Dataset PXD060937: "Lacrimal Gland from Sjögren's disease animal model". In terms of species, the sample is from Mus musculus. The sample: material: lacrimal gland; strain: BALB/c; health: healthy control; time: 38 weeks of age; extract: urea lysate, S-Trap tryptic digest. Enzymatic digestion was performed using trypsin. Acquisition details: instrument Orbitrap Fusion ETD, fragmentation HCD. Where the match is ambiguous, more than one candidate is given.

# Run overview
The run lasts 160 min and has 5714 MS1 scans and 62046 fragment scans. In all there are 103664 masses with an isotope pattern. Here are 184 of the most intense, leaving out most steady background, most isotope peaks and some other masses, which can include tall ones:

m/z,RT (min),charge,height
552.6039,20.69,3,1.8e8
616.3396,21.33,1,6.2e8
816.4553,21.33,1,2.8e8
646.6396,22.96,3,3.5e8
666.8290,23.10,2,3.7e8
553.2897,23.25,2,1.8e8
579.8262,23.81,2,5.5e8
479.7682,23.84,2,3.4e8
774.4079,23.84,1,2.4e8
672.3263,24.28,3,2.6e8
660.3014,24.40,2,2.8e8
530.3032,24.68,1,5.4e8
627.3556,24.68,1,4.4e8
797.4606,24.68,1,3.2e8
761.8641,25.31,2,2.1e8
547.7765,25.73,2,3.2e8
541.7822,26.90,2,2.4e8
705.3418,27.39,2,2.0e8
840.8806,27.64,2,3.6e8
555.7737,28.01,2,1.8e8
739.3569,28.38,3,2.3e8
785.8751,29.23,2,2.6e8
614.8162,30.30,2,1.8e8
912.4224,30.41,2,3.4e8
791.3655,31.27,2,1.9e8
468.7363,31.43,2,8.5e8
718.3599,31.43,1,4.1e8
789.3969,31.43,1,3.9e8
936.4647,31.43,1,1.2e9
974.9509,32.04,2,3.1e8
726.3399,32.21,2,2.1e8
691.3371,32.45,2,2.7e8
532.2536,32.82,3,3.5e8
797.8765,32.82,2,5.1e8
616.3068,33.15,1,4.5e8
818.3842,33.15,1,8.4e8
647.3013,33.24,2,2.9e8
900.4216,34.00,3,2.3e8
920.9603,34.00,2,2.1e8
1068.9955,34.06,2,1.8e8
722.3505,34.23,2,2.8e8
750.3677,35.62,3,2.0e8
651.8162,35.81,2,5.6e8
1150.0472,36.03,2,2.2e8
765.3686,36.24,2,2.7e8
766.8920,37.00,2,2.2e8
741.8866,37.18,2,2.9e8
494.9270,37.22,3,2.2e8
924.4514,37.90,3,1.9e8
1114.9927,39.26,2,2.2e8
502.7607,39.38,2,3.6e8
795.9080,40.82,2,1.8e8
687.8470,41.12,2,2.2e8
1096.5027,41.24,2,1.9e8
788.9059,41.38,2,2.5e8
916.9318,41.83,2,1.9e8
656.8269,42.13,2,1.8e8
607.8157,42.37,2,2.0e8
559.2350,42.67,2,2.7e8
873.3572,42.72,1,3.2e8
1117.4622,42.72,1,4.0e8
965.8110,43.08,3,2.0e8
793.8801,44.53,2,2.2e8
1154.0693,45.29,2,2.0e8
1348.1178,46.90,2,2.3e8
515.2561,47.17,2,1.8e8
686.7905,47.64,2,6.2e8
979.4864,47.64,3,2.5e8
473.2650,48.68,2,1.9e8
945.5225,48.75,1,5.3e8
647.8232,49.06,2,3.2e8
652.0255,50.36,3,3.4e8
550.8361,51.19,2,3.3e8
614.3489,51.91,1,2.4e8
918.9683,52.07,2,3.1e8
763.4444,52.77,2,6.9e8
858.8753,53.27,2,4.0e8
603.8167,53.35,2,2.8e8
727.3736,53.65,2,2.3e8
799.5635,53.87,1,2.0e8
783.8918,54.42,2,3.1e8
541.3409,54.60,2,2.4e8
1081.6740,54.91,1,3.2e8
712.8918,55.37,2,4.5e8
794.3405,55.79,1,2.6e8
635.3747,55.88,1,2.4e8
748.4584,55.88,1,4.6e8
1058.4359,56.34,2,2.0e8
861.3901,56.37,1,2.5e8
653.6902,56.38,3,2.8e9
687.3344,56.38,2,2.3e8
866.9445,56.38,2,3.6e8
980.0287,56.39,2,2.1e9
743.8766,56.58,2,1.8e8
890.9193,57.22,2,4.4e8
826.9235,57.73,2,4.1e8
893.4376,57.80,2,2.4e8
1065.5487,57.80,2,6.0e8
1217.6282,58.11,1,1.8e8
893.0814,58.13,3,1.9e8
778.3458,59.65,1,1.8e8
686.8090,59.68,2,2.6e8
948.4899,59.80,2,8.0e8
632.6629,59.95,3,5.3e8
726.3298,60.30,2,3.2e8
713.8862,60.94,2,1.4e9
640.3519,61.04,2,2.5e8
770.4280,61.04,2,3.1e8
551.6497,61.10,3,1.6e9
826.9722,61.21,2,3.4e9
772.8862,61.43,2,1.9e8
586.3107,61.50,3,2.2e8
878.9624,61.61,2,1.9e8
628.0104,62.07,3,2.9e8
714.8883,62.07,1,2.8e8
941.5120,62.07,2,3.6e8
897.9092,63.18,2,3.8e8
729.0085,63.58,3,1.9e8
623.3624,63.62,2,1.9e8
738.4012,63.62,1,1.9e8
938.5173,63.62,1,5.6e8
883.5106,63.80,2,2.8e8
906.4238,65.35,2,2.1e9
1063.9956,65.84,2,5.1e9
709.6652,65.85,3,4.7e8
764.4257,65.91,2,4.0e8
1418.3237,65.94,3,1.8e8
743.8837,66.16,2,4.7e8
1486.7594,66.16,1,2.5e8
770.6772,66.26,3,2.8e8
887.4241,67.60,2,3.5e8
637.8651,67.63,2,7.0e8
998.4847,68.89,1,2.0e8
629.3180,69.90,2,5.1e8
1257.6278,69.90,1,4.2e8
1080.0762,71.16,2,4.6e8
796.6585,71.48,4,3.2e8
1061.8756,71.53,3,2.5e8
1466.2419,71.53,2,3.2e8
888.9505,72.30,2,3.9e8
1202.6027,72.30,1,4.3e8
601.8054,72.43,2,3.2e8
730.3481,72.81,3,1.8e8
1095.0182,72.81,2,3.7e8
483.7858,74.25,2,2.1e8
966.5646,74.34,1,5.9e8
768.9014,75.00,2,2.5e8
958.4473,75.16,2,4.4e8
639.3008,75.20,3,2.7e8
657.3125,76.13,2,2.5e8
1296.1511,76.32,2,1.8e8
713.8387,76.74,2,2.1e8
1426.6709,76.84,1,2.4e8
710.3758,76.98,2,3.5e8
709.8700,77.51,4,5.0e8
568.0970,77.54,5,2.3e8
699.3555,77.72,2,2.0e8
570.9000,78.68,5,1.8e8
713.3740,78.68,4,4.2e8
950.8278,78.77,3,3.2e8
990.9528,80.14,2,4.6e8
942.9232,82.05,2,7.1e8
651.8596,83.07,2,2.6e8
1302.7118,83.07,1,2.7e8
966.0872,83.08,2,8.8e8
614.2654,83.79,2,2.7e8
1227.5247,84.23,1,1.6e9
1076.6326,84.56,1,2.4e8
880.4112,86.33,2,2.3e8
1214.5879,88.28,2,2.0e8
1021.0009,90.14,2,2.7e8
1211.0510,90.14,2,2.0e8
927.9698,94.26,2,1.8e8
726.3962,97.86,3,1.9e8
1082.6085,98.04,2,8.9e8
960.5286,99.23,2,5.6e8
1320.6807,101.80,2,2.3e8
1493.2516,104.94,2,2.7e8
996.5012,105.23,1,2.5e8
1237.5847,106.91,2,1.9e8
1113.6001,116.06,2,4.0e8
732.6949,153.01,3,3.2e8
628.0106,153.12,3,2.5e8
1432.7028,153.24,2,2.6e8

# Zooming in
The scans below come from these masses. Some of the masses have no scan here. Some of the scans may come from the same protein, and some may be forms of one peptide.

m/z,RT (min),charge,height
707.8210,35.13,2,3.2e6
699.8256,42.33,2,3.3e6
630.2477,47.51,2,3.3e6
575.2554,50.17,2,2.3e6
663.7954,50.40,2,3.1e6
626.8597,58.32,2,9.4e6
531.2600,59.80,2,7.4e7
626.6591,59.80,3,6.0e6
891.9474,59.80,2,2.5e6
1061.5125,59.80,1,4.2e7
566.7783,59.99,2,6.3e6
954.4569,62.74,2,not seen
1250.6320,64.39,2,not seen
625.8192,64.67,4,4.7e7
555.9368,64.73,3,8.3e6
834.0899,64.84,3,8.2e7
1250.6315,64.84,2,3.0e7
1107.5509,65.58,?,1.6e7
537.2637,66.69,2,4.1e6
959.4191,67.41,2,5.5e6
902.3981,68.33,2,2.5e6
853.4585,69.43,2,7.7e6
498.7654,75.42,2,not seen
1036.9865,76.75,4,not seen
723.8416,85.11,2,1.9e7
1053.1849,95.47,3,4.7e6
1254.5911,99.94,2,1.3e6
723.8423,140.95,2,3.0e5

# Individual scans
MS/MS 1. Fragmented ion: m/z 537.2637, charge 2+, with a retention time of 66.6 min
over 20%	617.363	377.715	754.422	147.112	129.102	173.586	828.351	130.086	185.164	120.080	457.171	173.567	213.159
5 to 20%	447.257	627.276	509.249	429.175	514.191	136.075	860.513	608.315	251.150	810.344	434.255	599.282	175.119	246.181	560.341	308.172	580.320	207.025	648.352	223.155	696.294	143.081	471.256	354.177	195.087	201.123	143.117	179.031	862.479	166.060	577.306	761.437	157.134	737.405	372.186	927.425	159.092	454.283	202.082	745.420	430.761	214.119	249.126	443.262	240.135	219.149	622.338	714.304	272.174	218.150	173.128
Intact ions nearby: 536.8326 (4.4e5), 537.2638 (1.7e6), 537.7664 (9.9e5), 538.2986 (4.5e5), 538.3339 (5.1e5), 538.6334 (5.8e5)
Proposed peptide: GC(mmts)IHGLSNVK 99%
Protein: Isocitrate dehydrogenase [NADP], mitochondrial (Idh2, P54071)
Assignments:
- 129.102: y(1)-18
- 130.086: y(1)-17
- 147.112: y(1)
- 173.128: LS-28 internal
- 179.031: a(2)
- 195.087: HG internal
- 201.123: LS internal
- 202.082: SN internal
- 207.025: b(2)
- 214.119: NV internal
- 223.155: IH-28 internal
- 246.181: y(2)
- 251.150: IH internal
- 308.172: IHG internal
- 372.186: GLSN internal
- 377.715: y(7)(2+)
- 429.175: a(4)
- 434.255: y(8)(2+)
- 447.257: y(4)
- 457.171: b(4)
- 514.191: b(5)
- 560.341: y(5)
- 599.282: a(6)
- 617.363: y(6)
- 627.276: b(6)
- 696.294: b(7)-18
- 714.304: b(7)
- 754.422: y(7)
- 810.344: b(8)-18
- 828.351: b(8)
- 927.425: b(9)

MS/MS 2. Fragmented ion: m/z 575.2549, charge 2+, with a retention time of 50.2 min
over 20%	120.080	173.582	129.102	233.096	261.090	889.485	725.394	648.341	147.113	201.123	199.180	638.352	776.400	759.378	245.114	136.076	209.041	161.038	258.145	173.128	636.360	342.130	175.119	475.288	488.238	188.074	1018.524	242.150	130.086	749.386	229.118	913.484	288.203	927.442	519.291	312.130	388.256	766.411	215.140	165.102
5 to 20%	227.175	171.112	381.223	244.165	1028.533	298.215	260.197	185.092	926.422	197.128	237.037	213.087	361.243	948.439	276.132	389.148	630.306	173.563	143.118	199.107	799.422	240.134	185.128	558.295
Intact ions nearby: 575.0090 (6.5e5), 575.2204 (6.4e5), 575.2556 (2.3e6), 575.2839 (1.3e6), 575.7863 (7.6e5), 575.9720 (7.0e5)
Proposed peptide: SC(mmts)FQYSIQK 99%
Protein: Isocitrate dehydrogenase [NADP], mitochondrial (Idh2, P54071)
Assignments:
- 120.080: immonium F
- 129.102: y(1)-18
- 130.086: y(1)-17
- 136.076: immonium Y
- 147.113: y(1)
- 209.041: a(2)
- 237.037: b(2)
- 258.145: y(2)-17
- 388.256: y(3)
- 475.288: y(4)
- 638.352: y(5)
- 749.386: y(6)-17
- 766.411: y(6)
- 913.484: y(7)

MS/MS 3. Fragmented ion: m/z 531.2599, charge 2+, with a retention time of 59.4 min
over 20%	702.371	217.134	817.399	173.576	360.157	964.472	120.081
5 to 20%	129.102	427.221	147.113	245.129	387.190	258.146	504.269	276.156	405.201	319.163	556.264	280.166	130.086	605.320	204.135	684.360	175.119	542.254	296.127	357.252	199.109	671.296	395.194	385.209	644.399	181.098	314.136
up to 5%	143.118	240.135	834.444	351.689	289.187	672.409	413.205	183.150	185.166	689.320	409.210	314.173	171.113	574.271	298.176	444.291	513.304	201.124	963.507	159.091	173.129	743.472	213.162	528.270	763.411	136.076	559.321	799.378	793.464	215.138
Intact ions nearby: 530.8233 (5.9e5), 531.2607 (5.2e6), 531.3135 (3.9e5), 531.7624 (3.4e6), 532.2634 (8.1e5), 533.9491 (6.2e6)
Proposed peptide: PFDPTVEEK 99%
Protein: Secretoglobin family 2B member 2 (Scgb2b2, Q6UGQ3)
Assignments:
- 120.081: immonium F
- 129.102: y(1)-18
- 130.086: y(1)-17
- 147.113: y(1)
- 171.113: PT-28 internal
- 173.129: TV-28 internal
- 181.098: PT-18 internal
- 199.109: PT internal
- 201.124: TV internal
- 217.134: a(2)
- 245.129: b(2)
- 258.146: y(2)-18
- 276.156: y(2)
- 280.166: PTV-18 internal
- 296.127: DPT-18 internal
- 298.176: PTV internal
- 314.136: DPT internal
- 351.689: y(6)(2+)
- 360.157: b(3)
- 387.190: y(3)-18
- 405.201: y(3)
- 413.205: DPTV internal
- 427.221: PTVE internal
- 504.269: y(4)
- 556.264: PTVEE internal
- 605.320: y(5)
- 684.360: y(6)-18
- 702.371: y(6)
- 817.399: y(7)
- 964.472: y(8)

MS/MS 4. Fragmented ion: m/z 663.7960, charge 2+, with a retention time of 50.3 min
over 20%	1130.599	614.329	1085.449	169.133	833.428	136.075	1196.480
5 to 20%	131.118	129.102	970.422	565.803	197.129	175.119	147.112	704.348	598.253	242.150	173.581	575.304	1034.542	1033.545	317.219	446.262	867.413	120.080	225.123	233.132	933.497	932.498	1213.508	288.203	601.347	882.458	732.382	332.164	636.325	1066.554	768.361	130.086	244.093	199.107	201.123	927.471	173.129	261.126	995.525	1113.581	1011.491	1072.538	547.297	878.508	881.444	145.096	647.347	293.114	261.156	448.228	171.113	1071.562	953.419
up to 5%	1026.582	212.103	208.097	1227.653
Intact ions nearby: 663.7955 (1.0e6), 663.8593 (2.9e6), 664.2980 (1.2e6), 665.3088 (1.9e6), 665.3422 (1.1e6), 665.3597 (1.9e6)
Proposed peptide: IQDCYEEEGLK 99%
Protein: Secretoglobin family 2B member 2 (Scgb2b2, Q6UGQ3)
Assignments:
- 129.102: y(1)-18
- 130.086: y(1)-17
- 136.075: immonium Y
- 147.112: y(1)
- 225.123: b(2)-17
- 242.150: b(2)
- 317.219: y(3)
- 446.262: y(4)
- 575.304: y(5)
- 598.253: y(10)-18(2+)
- 704.348: y(6)
- 867.413: y(7)
- 970.422: y(8)
- 1085.449: y(9)
- 1196.480: y(10)-17
- 1213.508: y(10)

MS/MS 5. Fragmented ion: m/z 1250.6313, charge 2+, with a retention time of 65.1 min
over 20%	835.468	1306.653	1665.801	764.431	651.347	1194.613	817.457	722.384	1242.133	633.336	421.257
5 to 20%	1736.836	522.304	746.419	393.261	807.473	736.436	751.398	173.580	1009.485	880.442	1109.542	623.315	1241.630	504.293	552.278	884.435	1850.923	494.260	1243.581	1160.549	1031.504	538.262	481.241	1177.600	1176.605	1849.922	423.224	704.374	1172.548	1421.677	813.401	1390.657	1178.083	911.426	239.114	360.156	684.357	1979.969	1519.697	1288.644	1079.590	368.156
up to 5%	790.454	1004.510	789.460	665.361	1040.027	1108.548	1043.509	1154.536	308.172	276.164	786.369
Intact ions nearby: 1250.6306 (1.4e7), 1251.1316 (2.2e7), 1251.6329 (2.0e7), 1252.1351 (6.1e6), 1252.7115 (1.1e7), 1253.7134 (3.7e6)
Proposed peptide: IGLHTELAPFDPTVEEKEAFEK 99%
Protein: Secretoglobin family 2B member 2 (Scgb2b2, Q6UGQ3)
Assignments:
- 239.114: HT internal
- 308.172: GLH internal
- 360.156: PFD internal
- 368.156: HTE internal
- 393.261: a(4)
- 421.257: b(4)
- 423.224: y(3)
- 481.241: LHTE internal
- 494.260: y(4)
- 504.293: b(5)-18
- 522.304: b(5)
- 633.336: b(6)-18
- 651.347: b(6)
- 684.357: PTVEEK internal
- 736.436: a(7)
- 746.419: b(7)-18
- 751.398: y(6)
- 764.431: b(7)
- 807.473: a(8)
- 817.457: b(8)-18
- 835.468: b(8)
- 880.442: y(7)
- 1009.485: y(8)
- 1031.504: y(18)-18(2+)
- 1079.590: b(10)
- 1108.548: y(9)
- 1176.605: b(11)-18
- 1177.600: b(11)-18 13C
- 1194.613: b(11)
- 1241.630: parent-18(2+)
- 1242.133: parent-18(2+) 13C
- 1288.644: y(11)-18
- 1306.653: y(11)
- 1421.677: y(12)
- 1665.801: y(14)
- 1736.836: y(15)
- 1849.922: y(16)
- 1850.923: y(16) 13C

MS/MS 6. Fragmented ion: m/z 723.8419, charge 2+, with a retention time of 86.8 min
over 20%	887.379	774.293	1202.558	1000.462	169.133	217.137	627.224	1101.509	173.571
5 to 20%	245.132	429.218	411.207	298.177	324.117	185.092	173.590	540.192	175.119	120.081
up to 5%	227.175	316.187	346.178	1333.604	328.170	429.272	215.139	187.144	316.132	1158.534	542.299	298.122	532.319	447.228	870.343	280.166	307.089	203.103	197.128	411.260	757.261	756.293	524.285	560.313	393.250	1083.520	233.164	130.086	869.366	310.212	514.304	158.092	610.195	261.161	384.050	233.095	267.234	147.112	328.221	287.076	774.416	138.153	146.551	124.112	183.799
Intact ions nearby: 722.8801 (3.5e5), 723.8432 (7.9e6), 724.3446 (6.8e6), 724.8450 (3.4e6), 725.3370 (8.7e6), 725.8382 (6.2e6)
Proposed peptide: LMTTILFSSEC(mmts)R 99%
Protein: Secretoglobin family 2B member 2 (Scgb2b2, Q6UGQ3)
Assignments:
- 120.081: immonium F
- 158.092: y(1)-17
- 175.119: y(1)
- 185.092: TT-18 internal
- 187.144: TI-28 internal
- 197.128: TI-18 internal
- 203.103: TT internal
- 215.139: TI internal
- 217.137: a(2)
- 227.175: IL internal
- 233.095: MT internal
- 233.164: LF-28 internal
- 245.132: b(2)
- 261.161: LF internal
- 298.177: TTI-18 internal
- 307.089: y(2)-17
- 310.212: TIL-18 internal
- 316.187: TTI internal
- 324.117: y(2)
- 328.170: b(3)-18
- 328.221: TIL internal
- 346.178: b(3)
- 429.218: b(4)-18
- 429.272: TTIL internal
- 447.228: b(4)
- 532.319: a(5)
- 540.192: y(4)
- 542.299: b(5)-18
- 560.313: b(5)
- 610.195: y(5)-17
- 627.224: y(5)
- 757.261: y(6)-17
- 774.293: y(6)
- 869.366: y(7)-18
- 870.343: y(7)-17
- 887.379: y(7)
- 1000.462: y(8)
- 1101.509: y(9)
- 1202.558: y(10)
- 1333.604: y(11)

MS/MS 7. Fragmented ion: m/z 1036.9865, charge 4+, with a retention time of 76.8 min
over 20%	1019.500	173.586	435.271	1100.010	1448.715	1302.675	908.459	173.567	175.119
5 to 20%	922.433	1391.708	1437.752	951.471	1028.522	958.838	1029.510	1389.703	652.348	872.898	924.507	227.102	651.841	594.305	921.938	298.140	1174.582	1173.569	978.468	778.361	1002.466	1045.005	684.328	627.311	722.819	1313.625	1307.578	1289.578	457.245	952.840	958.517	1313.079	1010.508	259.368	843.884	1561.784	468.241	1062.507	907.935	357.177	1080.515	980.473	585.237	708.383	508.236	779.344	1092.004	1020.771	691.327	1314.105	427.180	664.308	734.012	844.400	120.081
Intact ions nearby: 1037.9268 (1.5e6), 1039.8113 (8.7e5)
Proposed peptide: STVHDQEHIMEHLEGVIDQPEAEMSPQELQLHYFK 90%
Protein: Multiple coagulation factor deficiency protein 2 homolog (Mcfd2, Q8K5B2)
Assignments:
- 120.081: immonium F
- 298.140: PEA internal
- 357.177: IDQ internal
- 427.180: PEAE internal
- 457.245: y(3)
- 594.305: y(4)
- 651.841: y(10)(2+)
- 652.348: y(10)(2+) 13C
- 722.819: b(12)(2+)
- 779.344: b(13)(2+)
- 843.884: b(14)(2+)
- 921.938: b(16)(2+)
- 922.433: b(16)(2+) 13C
- 978.468: b(17)(2+)
- 1100.010: b(19)(2+)
- 1289.578: b(11)-18
- 1302.675: y(10)
- 1307.578: b(11)
- 1313.079: b(23)(2+)
- 1389.703: y(11)

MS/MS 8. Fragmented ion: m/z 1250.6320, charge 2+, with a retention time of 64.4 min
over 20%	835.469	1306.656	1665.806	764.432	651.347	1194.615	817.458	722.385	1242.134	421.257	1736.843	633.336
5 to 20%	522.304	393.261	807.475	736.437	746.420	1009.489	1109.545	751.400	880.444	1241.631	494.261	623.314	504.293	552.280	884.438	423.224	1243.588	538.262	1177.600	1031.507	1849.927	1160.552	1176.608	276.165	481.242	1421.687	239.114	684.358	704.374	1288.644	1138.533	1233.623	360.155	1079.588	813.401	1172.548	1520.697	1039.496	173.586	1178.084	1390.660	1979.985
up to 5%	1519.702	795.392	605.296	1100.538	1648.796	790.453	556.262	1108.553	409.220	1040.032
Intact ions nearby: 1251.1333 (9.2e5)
The same precursor as scan 5. The peaks in common include scan 5's y(7), y(8), y(9), y(11), y(12), y(14), y(15) and y(16).
Proposed peptide: IGLHTELAPFDPTVEEKEAFEK 99%
Protein: Secretoglobin family 2B member 2 (Scgb2b2, Q6UGQ3)
Assignments:
- 239.114: HT internal
- 360.155: PFD internal
- 393.261: a(4)
- 409.220: GLHT internal
- 421.257: b(4)
- 423.224: y(3)
- 481.242: LHTE internal
- 494.261: y(4)
- 504.293: b(5)-18
- 522.304: b(5)
- 556.262: PTVEE internal
- 605.296: y(5)-18
- 633.336: b(6)-18
- 651.347: b(6)
- 684.358: PTVEEK internal
- 736.437: a(7)
- 746.420: b(7)-18
- 751.400: y(6)
- 764.432: b(7)
- 807.475: a(8)
- 817.458: b(8)-18
- 835.469: b(8)
- 880.444: y(7)
- 1009.489: y(8)
- 1031.507: y(18)-18(2+)
- 1079.588: b(10)
- 1100.538: y(19)-17(2+)
- 1108.553: y(9)
- 1176.608: b(11)-18
- 1194.615: b(11)
- 1241.631: parent-18(2+)
- 1242.134: parent-17(2+)
- 1288.644: y(11)-18
- 1306.656: y(11)
- 1421.687: y(12)
- 1665.806: y(14)
- 1736.843: y(15)
- 1849.927: y(16)

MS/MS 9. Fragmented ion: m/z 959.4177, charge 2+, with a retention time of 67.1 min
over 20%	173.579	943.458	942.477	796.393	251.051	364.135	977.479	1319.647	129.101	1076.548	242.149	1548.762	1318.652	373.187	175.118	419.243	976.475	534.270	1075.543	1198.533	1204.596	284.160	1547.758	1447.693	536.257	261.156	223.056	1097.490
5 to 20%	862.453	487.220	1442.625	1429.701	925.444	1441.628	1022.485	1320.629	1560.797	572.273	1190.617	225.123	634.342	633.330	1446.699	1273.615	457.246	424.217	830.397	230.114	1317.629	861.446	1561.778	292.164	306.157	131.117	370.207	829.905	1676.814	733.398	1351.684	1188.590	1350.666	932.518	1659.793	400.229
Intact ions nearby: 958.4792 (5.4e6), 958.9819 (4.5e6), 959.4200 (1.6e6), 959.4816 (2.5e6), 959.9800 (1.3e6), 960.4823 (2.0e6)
Proposed peptide: TC(mmts)LLNETGDEPFQYKN 99%
Protein: Glutamine synthetase (Glul, P15105)
Assignments:
- 223.056: a(2)
- 251.051: b(2)
- 261.156: y(2)
- 364.135: b(3)
- 424.217: y(3)
- 796.393: y(6)
- 925.444: y(7)
- 1097.490: y(9)
- 1198.533: y(10)
- 1441.628: y(12)
- 1442.625: y(12) 13C
Looks chimeric with: LQQTQNQVDEVVDIMR, charge 2, m/z 958.48; its peaks: y(1) 175.118, b(2) 242.149, y(2) 306.157, b(3) 370.207, y(3) 419.243, y(4) 534.270, y(7) 861.446, y(8) 976.475, y(9) 1075.543

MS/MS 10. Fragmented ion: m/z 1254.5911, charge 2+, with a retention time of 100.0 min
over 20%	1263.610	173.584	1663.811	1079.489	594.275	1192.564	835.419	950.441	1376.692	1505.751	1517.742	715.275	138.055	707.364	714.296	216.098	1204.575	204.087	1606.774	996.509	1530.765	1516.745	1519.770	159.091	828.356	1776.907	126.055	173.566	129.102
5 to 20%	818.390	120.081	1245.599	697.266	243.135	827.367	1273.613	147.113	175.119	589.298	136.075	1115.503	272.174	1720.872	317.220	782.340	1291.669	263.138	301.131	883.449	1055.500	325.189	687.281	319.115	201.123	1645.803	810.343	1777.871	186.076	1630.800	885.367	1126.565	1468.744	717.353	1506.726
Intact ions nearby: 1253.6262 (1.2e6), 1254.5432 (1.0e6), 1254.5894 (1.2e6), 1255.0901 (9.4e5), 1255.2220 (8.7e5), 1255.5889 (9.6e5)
Proposed peptide: WNTDNTLGTEIAIEDQIC(mmts)QGLK 99%
Protein: Non-selective voltage-gated ion channel VDAC2 (Vdac2, Q60930)
Assignments:
- 129.102: y(1)-18
- 147.113: y(1)
- 159.091: immonium W
- 216.098: NT internal
- 243.135: EI internal
- 301.131: b(2)
- 317.220: y(3)
- 594.275: y(5)
- 707.364: y(6)
- 714.296: b(6)-18
- 715.275: b(6)-17
- 818.390: y(7)-17
- 827.367: b(7)-18
- 828.356: b(7)-17
- 835.419: y(7)
- 885.367: b(8)-17
- 950.441: y(8)
- 996.509: y(18)(2+)
- 1079.489: y(9)
- 1192.564: y(10)
- 1245.599: b(11)
- 1263.610: y(11)
- 1376.692: y(12)
- 1505.751: y(13)
- 1606.774: y(14)
- 1645.803: y(15)-18
- 1663.811: y(15)
- 1776.907: y(16)

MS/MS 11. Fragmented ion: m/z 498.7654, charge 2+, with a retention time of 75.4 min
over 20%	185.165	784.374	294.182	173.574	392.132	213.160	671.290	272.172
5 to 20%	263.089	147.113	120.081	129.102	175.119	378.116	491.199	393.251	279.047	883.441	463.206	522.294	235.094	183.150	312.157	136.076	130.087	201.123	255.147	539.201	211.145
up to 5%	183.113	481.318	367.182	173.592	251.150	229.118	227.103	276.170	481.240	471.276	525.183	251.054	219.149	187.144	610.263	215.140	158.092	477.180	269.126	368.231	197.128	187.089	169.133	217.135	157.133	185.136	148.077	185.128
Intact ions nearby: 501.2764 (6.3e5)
Proposed peptide: LVLC(mmts)EVFK 99%
Protein: Glutamine synthetase (Glul, P15105)
Assignments:
- 120.081: immonium F
- 129.102: y(1)-18
- 130.087: y(1)-17
- 147.113: y(1)
- 185.165: a(2)
- 201.123: EV-28 internal
- 213.160: b(2)
- 229.118: EV internal
- 235.094: LC(mmts)-28 internal
- 251.054: C(mmts)E-28 internal
- 263.089: LC(mmts) internal
- 276.170: y(2)-18
- 279.047: C(mmts)E internal
- 294.182: y(2)
- 378.116: C(mmts)EV internal
- 392.132: LC(mmts)E internal
- 393.251: y(3)
- 491.199: VLC(mmts)E internal
- 522.294: y(4)
- 525.183: C(mmts)EVF internal
- 671.290: y(5)
- 784.374: y(6)
- 883.441: y(7)

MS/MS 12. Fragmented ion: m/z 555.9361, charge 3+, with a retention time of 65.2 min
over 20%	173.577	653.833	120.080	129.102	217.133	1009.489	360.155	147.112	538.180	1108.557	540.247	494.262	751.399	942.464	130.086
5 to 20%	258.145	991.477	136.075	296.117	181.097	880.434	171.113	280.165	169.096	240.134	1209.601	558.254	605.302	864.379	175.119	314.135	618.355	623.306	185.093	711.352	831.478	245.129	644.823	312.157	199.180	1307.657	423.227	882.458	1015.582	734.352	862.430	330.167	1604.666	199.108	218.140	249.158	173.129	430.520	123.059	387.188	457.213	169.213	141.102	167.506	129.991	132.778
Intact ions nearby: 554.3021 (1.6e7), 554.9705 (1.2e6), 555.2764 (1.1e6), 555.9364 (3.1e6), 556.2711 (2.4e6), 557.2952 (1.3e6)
Relative to scan 3, this peptide measures about 604.28 Da heavier. Recurring here: scan 3's b(2), b(3) and y(1). Shifted by that mass, divided by the ion's charge: that scan's y(2) to 880.434 (y(7) here), y(3) to 1009.489 (y(8) here), y(4) to 1108.557 (y(9) here), y(5) to 1209.601 (y(10) here), y(6)(2+) to 653.833 (y(11)(2+) here).
Proposed peptide: PFDPTVEEKEAFEK 99%
Protein: Secretoglobin family 2B member 2 (Scgb2b2, Q6UGQ3)
Assignments:
- 120.080: immonium F
- 129.102: y(1)-18
- 130.086: y(1)-17
- 147.112: y(1)
- 171.113: PT-28 internal
- 181.097: PT-18 internal
- 199.108: PT internal
- 217.133: a(2)
- 245.129: b(2)
- 258.145: y(2)-18
- 312.157: y(5)(2+)
- 314.135: DPT internal
- 330.167: TVE internal
- 360.155: b(3)
- 387.188: EEK internal
- 423.227: y(3)
- 457.213: b(4)
- 494.262: y(4)
- 540.247: b(5)-18
- 558.254: b(5)
- 605.302: y(10)(2+)
- 623.306: y(5)
- 644.823: y(11)-18(2+)
- 653.833: y(11)(2+)
- 711.352: y(12)(2+)
- 751.399: y(6)
- 862.430: y(7)-18
- 880.434: y(7)
- 991.477: y(8)-18
- 1009.489: y(8)
- 1108.557: y(9)
- 1209.601: y(10)

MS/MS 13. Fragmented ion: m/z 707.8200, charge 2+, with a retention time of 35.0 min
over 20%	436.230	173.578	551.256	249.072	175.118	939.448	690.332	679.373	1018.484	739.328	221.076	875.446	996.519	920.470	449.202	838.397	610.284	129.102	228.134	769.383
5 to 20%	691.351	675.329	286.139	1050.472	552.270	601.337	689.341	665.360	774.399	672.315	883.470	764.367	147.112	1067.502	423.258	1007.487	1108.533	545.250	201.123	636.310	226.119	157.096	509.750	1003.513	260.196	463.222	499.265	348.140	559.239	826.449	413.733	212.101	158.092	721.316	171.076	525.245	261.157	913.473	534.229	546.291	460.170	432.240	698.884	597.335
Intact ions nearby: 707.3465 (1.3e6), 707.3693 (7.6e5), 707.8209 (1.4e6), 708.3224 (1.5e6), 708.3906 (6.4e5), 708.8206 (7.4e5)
Proposed peptide: VC(mmts)VQTVESGAM(ox)TK 99%
Protein: Isocitrate dehydrogenase [NADP], mitochondrial (Idh2, P54071)
Assignments:
- 129.102: y(1)-18
- 147.112: y(1)
- 221.076: a(2)
- 249.072: b(2)
- 348.140: b(3)
- 449.202: y(4)-17
- 525.245: y(10)-18(2+)
- 559.239: b(5)-18
- 610.284: y(6)
- 675.329: y(7)-64
- 721.316: y(7)-18
- 739.328: y(7)
- 774.399: y(8)-64
- 838.397: y(8)
- 875.446: y(9)-64
- 939.448: y(9)
- 1050.472: y(10)-17
- 1067.502: y(10)

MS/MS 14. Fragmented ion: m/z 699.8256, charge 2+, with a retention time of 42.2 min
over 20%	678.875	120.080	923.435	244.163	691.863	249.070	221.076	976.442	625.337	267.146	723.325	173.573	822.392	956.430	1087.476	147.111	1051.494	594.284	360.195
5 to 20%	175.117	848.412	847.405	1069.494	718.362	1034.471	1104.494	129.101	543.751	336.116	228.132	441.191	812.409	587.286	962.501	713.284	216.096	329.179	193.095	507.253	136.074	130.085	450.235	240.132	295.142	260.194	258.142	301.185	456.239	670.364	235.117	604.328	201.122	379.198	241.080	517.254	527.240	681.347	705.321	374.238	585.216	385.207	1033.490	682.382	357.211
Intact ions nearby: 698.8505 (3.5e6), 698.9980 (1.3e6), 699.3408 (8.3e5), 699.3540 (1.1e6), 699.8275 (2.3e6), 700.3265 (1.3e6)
Against scan 13, this peptide measures about 15.99 Da lighter. Shared peaks include that scan's b(2) and y(1). Shifted by that mass: scan 13's y(6) to 594.284, y(7) to 723.325, y(8) to 822.392, y(10) to 1051.494.
Proposed peptide: VC(mmts)VQTVESGAMTK 99%
Protein: Isocitrate dehydrogenase [NADP], mitochondrial (Idh2, P54071)
Assignments:
- 129.101: y(1)-18
- 130.085: y(1)-17
- 147.111: y(1)
- 216.096: SGA internal
- 221.076: a(2)
- 249.070: b(2)
- 329.179: VQT internal
- 379.198: y(3)
- 450.235: y(4)
- 507.253: y(5)
- 594.284: y(6)
- 705.321: y(7)-18
- 723.325: y(7)
- 822.392: y(8)
- 923.435: y(9)
- 1033.490: y(10)-18
- 1034.471: y(10)-17
- 1051.494: y(10)

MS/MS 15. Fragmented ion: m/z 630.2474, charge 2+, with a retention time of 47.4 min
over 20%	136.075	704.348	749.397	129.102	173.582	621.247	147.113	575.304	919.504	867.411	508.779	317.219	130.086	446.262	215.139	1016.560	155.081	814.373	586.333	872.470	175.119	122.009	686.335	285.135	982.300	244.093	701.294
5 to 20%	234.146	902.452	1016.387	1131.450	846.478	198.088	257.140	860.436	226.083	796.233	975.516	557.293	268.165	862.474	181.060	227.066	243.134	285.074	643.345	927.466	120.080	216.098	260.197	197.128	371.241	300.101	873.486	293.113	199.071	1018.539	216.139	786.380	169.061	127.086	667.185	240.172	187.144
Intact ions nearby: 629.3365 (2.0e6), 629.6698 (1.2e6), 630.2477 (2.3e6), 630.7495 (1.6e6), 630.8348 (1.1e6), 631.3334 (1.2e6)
Compared with scan 4, this peptide measures about 67.10 Da lighter. The peaks in common include that scan's y(1), y(3), y(4), y(5), y(6) and y(7).
Proposed peptide: QDC(mmts)YEEEGLK 99%
Protein: Secretoglobin family 2B member 2 (Scgb2b2, Q6UGQ3)
Assignments:
- 129.102: y(1)-18
- 130.086: y(1)-17
- 136.075: immonium Y
- 147.113: y(1)
- 216.098: a(2)
- 226.083: b(2)-18
- 227.066: b(2)-17
- 244.093: b(2)
- 260.197: y(2)
- 293.113: YE internal
- 317.219: y(3)
- 446.262: y(4)
- 557.293: y(5)-18
- 575.304: y(5)
- 621.247: parent-18(2+)
- 667.185: b(5)-18
- 686.335: y(6)-18
- 704.348: y(6)
- 796.233: b(6)-18
- 867.411: y(7)
- 982.300: b(8)-18

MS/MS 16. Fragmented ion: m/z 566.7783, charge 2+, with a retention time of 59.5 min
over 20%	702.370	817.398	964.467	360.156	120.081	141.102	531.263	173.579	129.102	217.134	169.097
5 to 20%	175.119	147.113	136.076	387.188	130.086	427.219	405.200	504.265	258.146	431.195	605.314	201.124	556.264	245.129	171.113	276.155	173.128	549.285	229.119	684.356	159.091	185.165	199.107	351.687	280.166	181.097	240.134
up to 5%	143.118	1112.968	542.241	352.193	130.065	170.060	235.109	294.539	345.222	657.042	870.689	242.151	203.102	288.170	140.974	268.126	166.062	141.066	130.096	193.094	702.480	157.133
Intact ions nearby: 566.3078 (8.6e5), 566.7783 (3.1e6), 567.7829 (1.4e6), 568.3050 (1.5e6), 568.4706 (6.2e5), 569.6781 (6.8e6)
Relative to scan 3, this peptide measures about 71.04 Da heavier. Recurring here: scan 3's y(2), y(3), y(4), y(5), y(6), y(6)(2+), y(7) and y(8). Moved by the same mass: scan 3's b(3) to 431.195 (b(4) here).
Proposed peptide: APFDPTVEEK 99%
Protein: Secretoglobin family 2B member 2 (Scgb2b2, Q6UGQ3)
Assignments:
- 120.081: immonium F
- 129.102: y(1)-18
- 130.086: y(1)-17
- 141.102: a(2)
- 147.113: y(1)
- 169.097: b(2)
- 171.113: PT-28 internal
- 173.128: TV-28 internal
- 181.097: PT-18 internal
- 199.107: PT internal
- 201.124: TV internal
- 217.134: PF-28 internal
- 229.119: VE internal
- 245.129: PF internal
- 258.146: y(2)-18
- 276.155: y(2)
- 288.170: a(3)
- 351.687: y(6)(2+)
- 360.156: PFD internal
- 387.188: y(3)-18
- 405.200: y(3)
- 427.219: PTVE internal
- 431.195: b(4)
- 504.265: y(4)
- 531.263: y(9)(2+)
- 556.264: PTVEE internal
- 605.314: y(5)
- 684.356: y(6)-18
- 702.370: y(6)
- 817.398: y(7)
- 964.467: y(8)

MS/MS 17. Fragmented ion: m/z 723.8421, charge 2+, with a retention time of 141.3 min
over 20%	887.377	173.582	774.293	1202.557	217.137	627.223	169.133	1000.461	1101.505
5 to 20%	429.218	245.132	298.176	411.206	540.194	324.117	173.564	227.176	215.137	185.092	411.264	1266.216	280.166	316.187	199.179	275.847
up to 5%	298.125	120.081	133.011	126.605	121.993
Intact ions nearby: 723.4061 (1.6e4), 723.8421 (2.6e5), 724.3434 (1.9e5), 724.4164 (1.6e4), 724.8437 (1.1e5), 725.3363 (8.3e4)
Same precursor as scan 6, but 54 min later. The peaks in common include scan 6's y(2), y(4), y(5), y(6), y(7), y(8), y(9) and y(10).
Proposed peptide: LMTTILFSSEC(mmts)R 99%
Protein: Secretoglobin family 2B member 2 (Scgb2b2, Q6UGQ3)
Assignments:
- 120.081: immonium F
- 199.179: IL-28 internal
- 217.137: a(2)
- 227.176: IL internal
- 245.132: b(2)
- 298.176: TTI-18 internal
- 316.187: TTI internal
- 324.117: y(2)
- 429.218: b(4)-18
- 540.194: y(4)
- 627.223: y(5)
- 774.293: y(6)
- 887.377: y(7)
- 1000.461: y(8)
- 1101.505: y(9)
- 1202.557: y(10)

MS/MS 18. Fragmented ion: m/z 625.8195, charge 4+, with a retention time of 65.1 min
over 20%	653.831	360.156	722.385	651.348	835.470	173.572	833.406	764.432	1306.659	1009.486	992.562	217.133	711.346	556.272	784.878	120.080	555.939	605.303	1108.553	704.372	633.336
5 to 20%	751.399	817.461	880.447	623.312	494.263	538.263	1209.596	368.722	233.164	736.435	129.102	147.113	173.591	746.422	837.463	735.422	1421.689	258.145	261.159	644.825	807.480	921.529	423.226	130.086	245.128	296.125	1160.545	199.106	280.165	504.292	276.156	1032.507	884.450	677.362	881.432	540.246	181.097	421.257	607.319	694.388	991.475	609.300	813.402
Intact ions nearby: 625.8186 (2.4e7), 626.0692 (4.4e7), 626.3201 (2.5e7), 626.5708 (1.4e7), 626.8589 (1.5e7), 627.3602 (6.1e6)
The same neutral mass as scan 8, in a different charge state. Recurring here: scan 8's y(3), y(4), y(6), y(7), y(8), y(9), y(11) and y(12).
Proposed peptide: IGLHTELAPFDPTVEEKEAFEK 99%
Protein: Secretoglobin family 2B member 2 (Scgb2b2, Q6UGQ3)
Assignments:
- 120.080: immonium F
- 129.102: y(1)-18
- 130.086: y(1)-17
- 147.113: y(1)
- 181.097: PT-18 internal
- 199.106: PT internal
- 217.133: PF-28 internal
- 245.128: PF internal
- 258.145: y(2)-18
- 276.156: y(2)
- 360.156: PFD internal
- 421.257: b(4)
- 423.226: y(3)
- 494.263: y(4)
- 504.292: b(5)-18
- 555.939: y(14)(3+)
- 556.272: y(14)(3+) 13C
- 605.303: y(10)(2+)
- 623.312: y(5)
- 633.336: b(6)-18
- 644.825: y(11)-18(2+)
- 651.348: b(6)
- 653.831: y(11)(2+)
- 711.346: y(12)(2+)
- 736.435: a(7)
- 746.422: b(7)-18
- 751.399: y(6)
- 764.432: b(7)
- 784.878: y(13)(2+)
- 807.480: a(8)
- 817.461: b(8)-18
- 833.406: y(14)(2+)
- 835.470: b(8)
- 880.447: y(7)
- 991.475: y(8)-18
- 1009.486: y(8)
- 1108.553: y(9)
- 1209.596: y(10)
- 1306.659: y(11)
- 1421.689: y(12)

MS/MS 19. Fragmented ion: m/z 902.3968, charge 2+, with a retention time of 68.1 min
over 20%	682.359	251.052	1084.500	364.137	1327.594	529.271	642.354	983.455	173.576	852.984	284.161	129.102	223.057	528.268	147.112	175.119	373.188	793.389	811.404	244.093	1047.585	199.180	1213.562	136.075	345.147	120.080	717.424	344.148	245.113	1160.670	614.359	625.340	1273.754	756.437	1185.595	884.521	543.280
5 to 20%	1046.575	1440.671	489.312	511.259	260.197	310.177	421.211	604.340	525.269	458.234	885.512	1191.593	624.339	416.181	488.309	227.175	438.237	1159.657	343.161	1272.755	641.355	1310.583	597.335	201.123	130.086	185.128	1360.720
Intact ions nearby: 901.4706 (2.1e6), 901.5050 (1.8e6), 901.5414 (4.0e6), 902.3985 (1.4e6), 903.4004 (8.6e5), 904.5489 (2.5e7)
Compared with scan 9, this peptide measures about 114.04 Da lighter. Recurring here: that scan's b(2) and b(3). Shifted by that mass: scan 9's y(2) to 147.112 (y(1) here), y(3) to 310.177 (y(2) here), y(6) to 682.359 (y(5) here), y(7) to 811.404 (y(6) here), y(9) to 983.455 (y(8) here).
Proposed peptide: TC(mmts)LLNETGDEPFQYK 99%
Protein: Glutamine synthetase (Glul, P15105)
Assignments:
- 120.080: immonium F
- 129.102: y(1)-18
- 130.086: y(1)-17
- 136.075: immonium Y
- 147.112: y(1)
- 223.057: a(2)
- 251.052: b(2)
- 310.177: y(2)
- 364.137: b(3)
- 373.188: PFQ internal
- 421.211: y(3)-17
- 438.237: y(3)
- 682.359: y(5)
- 793.389: y(6)-18
- 811.404: y(6)
- 983.455: y(8)
- 1084.500: y(9)
- 1327.594: y(11)
- 1440.671: y(12)

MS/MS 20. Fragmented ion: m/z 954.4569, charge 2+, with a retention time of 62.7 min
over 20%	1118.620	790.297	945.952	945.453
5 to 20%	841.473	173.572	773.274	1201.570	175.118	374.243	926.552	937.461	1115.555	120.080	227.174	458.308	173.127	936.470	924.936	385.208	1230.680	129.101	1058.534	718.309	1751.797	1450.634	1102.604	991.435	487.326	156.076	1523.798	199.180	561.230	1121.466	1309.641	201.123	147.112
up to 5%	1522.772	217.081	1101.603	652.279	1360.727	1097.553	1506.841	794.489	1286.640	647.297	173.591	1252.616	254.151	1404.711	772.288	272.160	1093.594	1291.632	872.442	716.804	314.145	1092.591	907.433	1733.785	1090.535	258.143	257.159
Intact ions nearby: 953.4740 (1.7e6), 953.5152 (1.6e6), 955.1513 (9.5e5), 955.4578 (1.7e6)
Proposed peptide: RPSANC(mmts)DPYAVTEAIVR 90%
Protein: Glutamine synthetase (Glul, P15105)
Assignments:
- 173.127: VT-28 internal
- 175.118: y(1)
- 201.123: VT internal
- 254.151: AVT-18 internal
- 257.159: y(2)-17
- 272.160: AVT internal
- 458.308: y(4)
- 561.230: b(10)(2+)
- 652.279: b(12)-18(2+)
- 716.804: b(13)-18(2+)
- 772.288: b(7)-18
- 773.274: b(7)-17
- 790.297: b(7)
- 841.473: y(8)-17
- 945.453: parent-18(2+)
- 945.952: parent-17(2+)
- 1101.603: y(10)-17
- 1102.604: y(10)-17 13C
- 1118.620: y(10)
- 1121.466: b(10)
- 1450.634: b(13)
- 1733.785: b(16)
- 1751.797: y(16)

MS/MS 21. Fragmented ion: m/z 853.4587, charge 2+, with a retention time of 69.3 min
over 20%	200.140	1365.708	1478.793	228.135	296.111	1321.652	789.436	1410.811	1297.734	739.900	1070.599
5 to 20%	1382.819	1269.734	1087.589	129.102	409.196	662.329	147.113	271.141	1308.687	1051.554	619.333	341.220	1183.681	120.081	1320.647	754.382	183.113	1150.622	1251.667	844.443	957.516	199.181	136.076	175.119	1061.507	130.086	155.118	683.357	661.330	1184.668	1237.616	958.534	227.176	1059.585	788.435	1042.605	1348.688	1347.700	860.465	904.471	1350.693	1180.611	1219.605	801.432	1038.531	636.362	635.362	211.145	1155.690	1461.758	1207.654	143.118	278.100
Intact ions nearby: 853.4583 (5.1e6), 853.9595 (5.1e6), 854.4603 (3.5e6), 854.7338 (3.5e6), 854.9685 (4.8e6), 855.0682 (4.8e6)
Proposed peptide: NILGGTVFREPIIC(mmts)K 99%
Protein: Isocitrate dehydrogenase [NADP], mitochondrial (Idh2, P54071)
Assignments:
- 120.081: immonium F
- 129.102: y(1)-18
- 130.086: y(1)-17
- 147.113: y(1)
- 199.181: IL-28 internal
- 200.140: a(2)
- 211.145: PI internal
- 227.176: IL internal
- 228.135: b(2)
- 278.100: y(2)-18
- 296.111: y(2)
- 341.220: b(3)
- 409.196: y(3)
- 619.333: y(5)
- 683.357: y(12)(2+)
- 739.900: y(13)(2+)
- 904.471: y(7)
- 1051.554: y(8)
- 1087.589: b(10)
- 1150.622: y(9)
- 1251.667: y(10)
- 1269.734: a(12)
- 1297.734: b(12)
- 1308.687: y(11)
- 1347.700: y(12)-18
- 1348.688: y(12)-17
- 1365.708: y(12)
- 1382.819: a(13)
- 1410.811: b(13)
- 1461.758: y(13)-17
- 1478.793: y(13)

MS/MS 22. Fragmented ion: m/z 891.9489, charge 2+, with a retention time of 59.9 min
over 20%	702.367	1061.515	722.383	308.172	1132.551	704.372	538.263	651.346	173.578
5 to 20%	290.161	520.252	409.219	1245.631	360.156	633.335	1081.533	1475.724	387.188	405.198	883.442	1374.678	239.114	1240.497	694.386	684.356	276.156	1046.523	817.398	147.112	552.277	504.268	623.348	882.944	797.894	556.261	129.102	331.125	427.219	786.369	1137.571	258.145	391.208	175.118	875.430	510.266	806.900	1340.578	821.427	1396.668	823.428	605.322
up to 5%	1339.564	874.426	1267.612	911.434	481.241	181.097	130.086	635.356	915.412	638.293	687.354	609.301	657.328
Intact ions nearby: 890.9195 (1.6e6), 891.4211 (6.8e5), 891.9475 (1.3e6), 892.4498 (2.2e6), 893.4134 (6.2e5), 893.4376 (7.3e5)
Compared with scan 16, the neutral mass is about 650.34 Da heavier. Recurring here: that scan's y(1), y(2), y(3), y(4), y(6) and y(7). Shifted by that mass: that scan's b(4) to 1081.533 (b(10) here).
Proposed peptide: GLHTELAPFDPTVEEK 99%
Protein: Secretoglobin family 2B member 2 (Scgb2b2, Q6UGQ3)
Assignments:
- 129.102: y(1)-18
- 130.086: y(1)-17
- 147.112: y(1)
- 239.114: HT internal
- 258.145: y(2)-18
- 276.156: y(2)
- 290.161: b(3)-18
- 308.172: b(3)
- 360.156: PFD internal
- 387.188: y(3)-18
- 391.208: b(4)-18
- 405.198: y(3)
- 409.219: b(4)
- 427.219: PTVE internal
- 481.241: LHTE internal
- 504.268: y(4)
- 510.266: a(5)
- 520.252: b(5)-18
- 538.263: b(5)
- 556.261: PTVEE internal
- 623.348: a(6)
- 633.335: b(6)-18
- 651.346: b(6)
- 657.328: PFDPTV internal
- 684.356: y(6)-18
- 694.386: a(7)
- 702.367: y(6)
- 704.372: b(7)-18
- 722.383: b(7)
- 797.894: y(14)-18(2+)
- 806.900: y(14)(2+)
- 817.398: y(7)
- 882.944: parent-18(2+)
- 883.442: parent-17(2+)
- 1061.515: y(9)
- 1081.533: b(10)
- 1132.551: y(10)
- 1245.631: y(11)
- 1374.678: y(12)
- 1475.724: y(13)

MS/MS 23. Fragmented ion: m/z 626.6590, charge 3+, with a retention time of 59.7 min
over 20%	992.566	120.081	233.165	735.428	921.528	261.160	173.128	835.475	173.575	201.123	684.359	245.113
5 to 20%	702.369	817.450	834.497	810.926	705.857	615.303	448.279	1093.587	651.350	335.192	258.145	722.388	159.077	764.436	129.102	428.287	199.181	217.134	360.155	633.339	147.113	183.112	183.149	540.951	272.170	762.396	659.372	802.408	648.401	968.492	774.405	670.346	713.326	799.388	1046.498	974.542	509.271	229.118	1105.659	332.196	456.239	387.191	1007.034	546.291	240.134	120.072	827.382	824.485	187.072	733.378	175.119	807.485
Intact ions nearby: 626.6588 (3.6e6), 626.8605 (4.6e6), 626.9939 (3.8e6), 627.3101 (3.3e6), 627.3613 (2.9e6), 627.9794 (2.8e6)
Proposed peptide: IGLHTELAPFD(-h2o)PTVEEK 45% / IGLHTELAPFDPTVEE(-h2o)K 35%
Localization is not certain.
Protein: Secretoglobin family 2B member 2 (Scgb2b2, Q6UGQ3), if the peptide is right
Assignments, taking the likeliest candidate:
- 120.081: immonium F
- 129.102: y(1)-18
- 147.113: y(1)
- 258.145: y(2)-18
- 387.191: y(3)-18
- 633.339: b(6)-18
- 651.350: b(6)
- 684.359: y(6)-18
- 702.369: y(6)
- 764.436: b(7)
- 799.388: y(7)
- 835.475: b(8)

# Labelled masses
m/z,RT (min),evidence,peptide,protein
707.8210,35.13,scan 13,VC(mmts)VQTVESGAM(ox)TK,Idh2
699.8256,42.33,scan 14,VC(mmts)VQTVESGAMTK,Idh2
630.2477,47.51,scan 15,QDC(mmts)YEEEGLK,Scgb2b2
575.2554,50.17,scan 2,SC(mmts)FQYSIQK,Idh2
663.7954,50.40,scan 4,IQDCYEEEGLK,Scgb2b2
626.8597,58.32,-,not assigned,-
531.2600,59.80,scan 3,PFDPTVEEK,Scgb2b2
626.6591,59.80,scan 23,IGLHTELAPFD(-h2o)PTVEEK (only a guess),"Scgb2b2, if the peptide is right"
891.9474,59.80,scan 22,GLHTELAPFDPTVEEK,Scgb2b2
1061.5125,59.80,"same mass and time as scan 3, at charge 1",PFDPTVEEK,Scgb2b2
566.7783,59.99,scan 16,APFDPTVEEK,Scgb2b2
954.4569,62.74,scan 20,RPSANC(mmts)DPYAVTEAIVR,Glul
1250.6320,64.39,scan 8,IGLHTELAPFDPTVEEKEAFEK,Scgb2b2
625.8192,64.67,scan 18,IGLHTELAPFDPTVEEKEAFEK,Scgb2b2
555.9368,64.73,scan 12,PFDPTVEEKEAFEK,Scgb2b2
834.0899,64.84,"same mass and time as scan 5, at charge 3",IGLHTELAPFDPTVEEKEAFEK,Scgb2b2
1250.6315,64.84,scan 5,IGLHTELAPFDPTVEEKEAFEK,Scgb2b2
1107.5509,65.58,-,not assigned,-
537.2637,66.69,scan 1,GC(mmts)IHGLSNVK,Idh2
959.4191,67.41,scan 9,TC(mmts)LLNETGDEPFQYKN,Glul
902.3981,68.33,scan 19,TC(mmts)LLNETGDEPFQYK,Glul
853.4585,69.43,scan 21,NILGGTVFREPIIC(mmts)K,Idh2
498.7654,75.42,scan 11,LVLC(mmts)EVFK,Glul
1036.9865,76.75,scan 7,STVHDQEHIMEHLEGVIDQPEAEMSPQELQLHYFK,Mcfd2
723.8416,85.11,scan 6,LMTTILFSSEC(mmts)R,Scgb2b2
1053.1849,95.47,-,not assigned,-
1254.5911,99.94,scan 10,WNTDNTLGTEIAIEDQIC(mmts)QGLK,Vdac2
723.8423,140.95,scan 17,LMTTILFSSEC(mmts)R,Scgb2b2

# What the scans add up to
- Scans 1, 2, 13, 14 and 21: 4 peptides of Isocitrate dehydrogenase [NADP], mitochondrial (Idh2, P54071). These scans cover residues 141-155, 234-242, 401-413 and 417-426 of its 452 residues.
- Scans 3, 4, 5, 6, 8, 12, 15, 16, 17, 18 and 22: 8 peptides of Secretoglobin family 2B member 2 (Scgb2b2, Q6UGQ3). These scans cover residues 40-72 and 80-91 of its 114 residues. Scan 23 may belong here too.
- Scans 9, 11, 19 and 20: 4 peptides of Glutamine synthetase (Glul, P15105). These scans cover residues 96-103 and 341-373 of its 373 residues.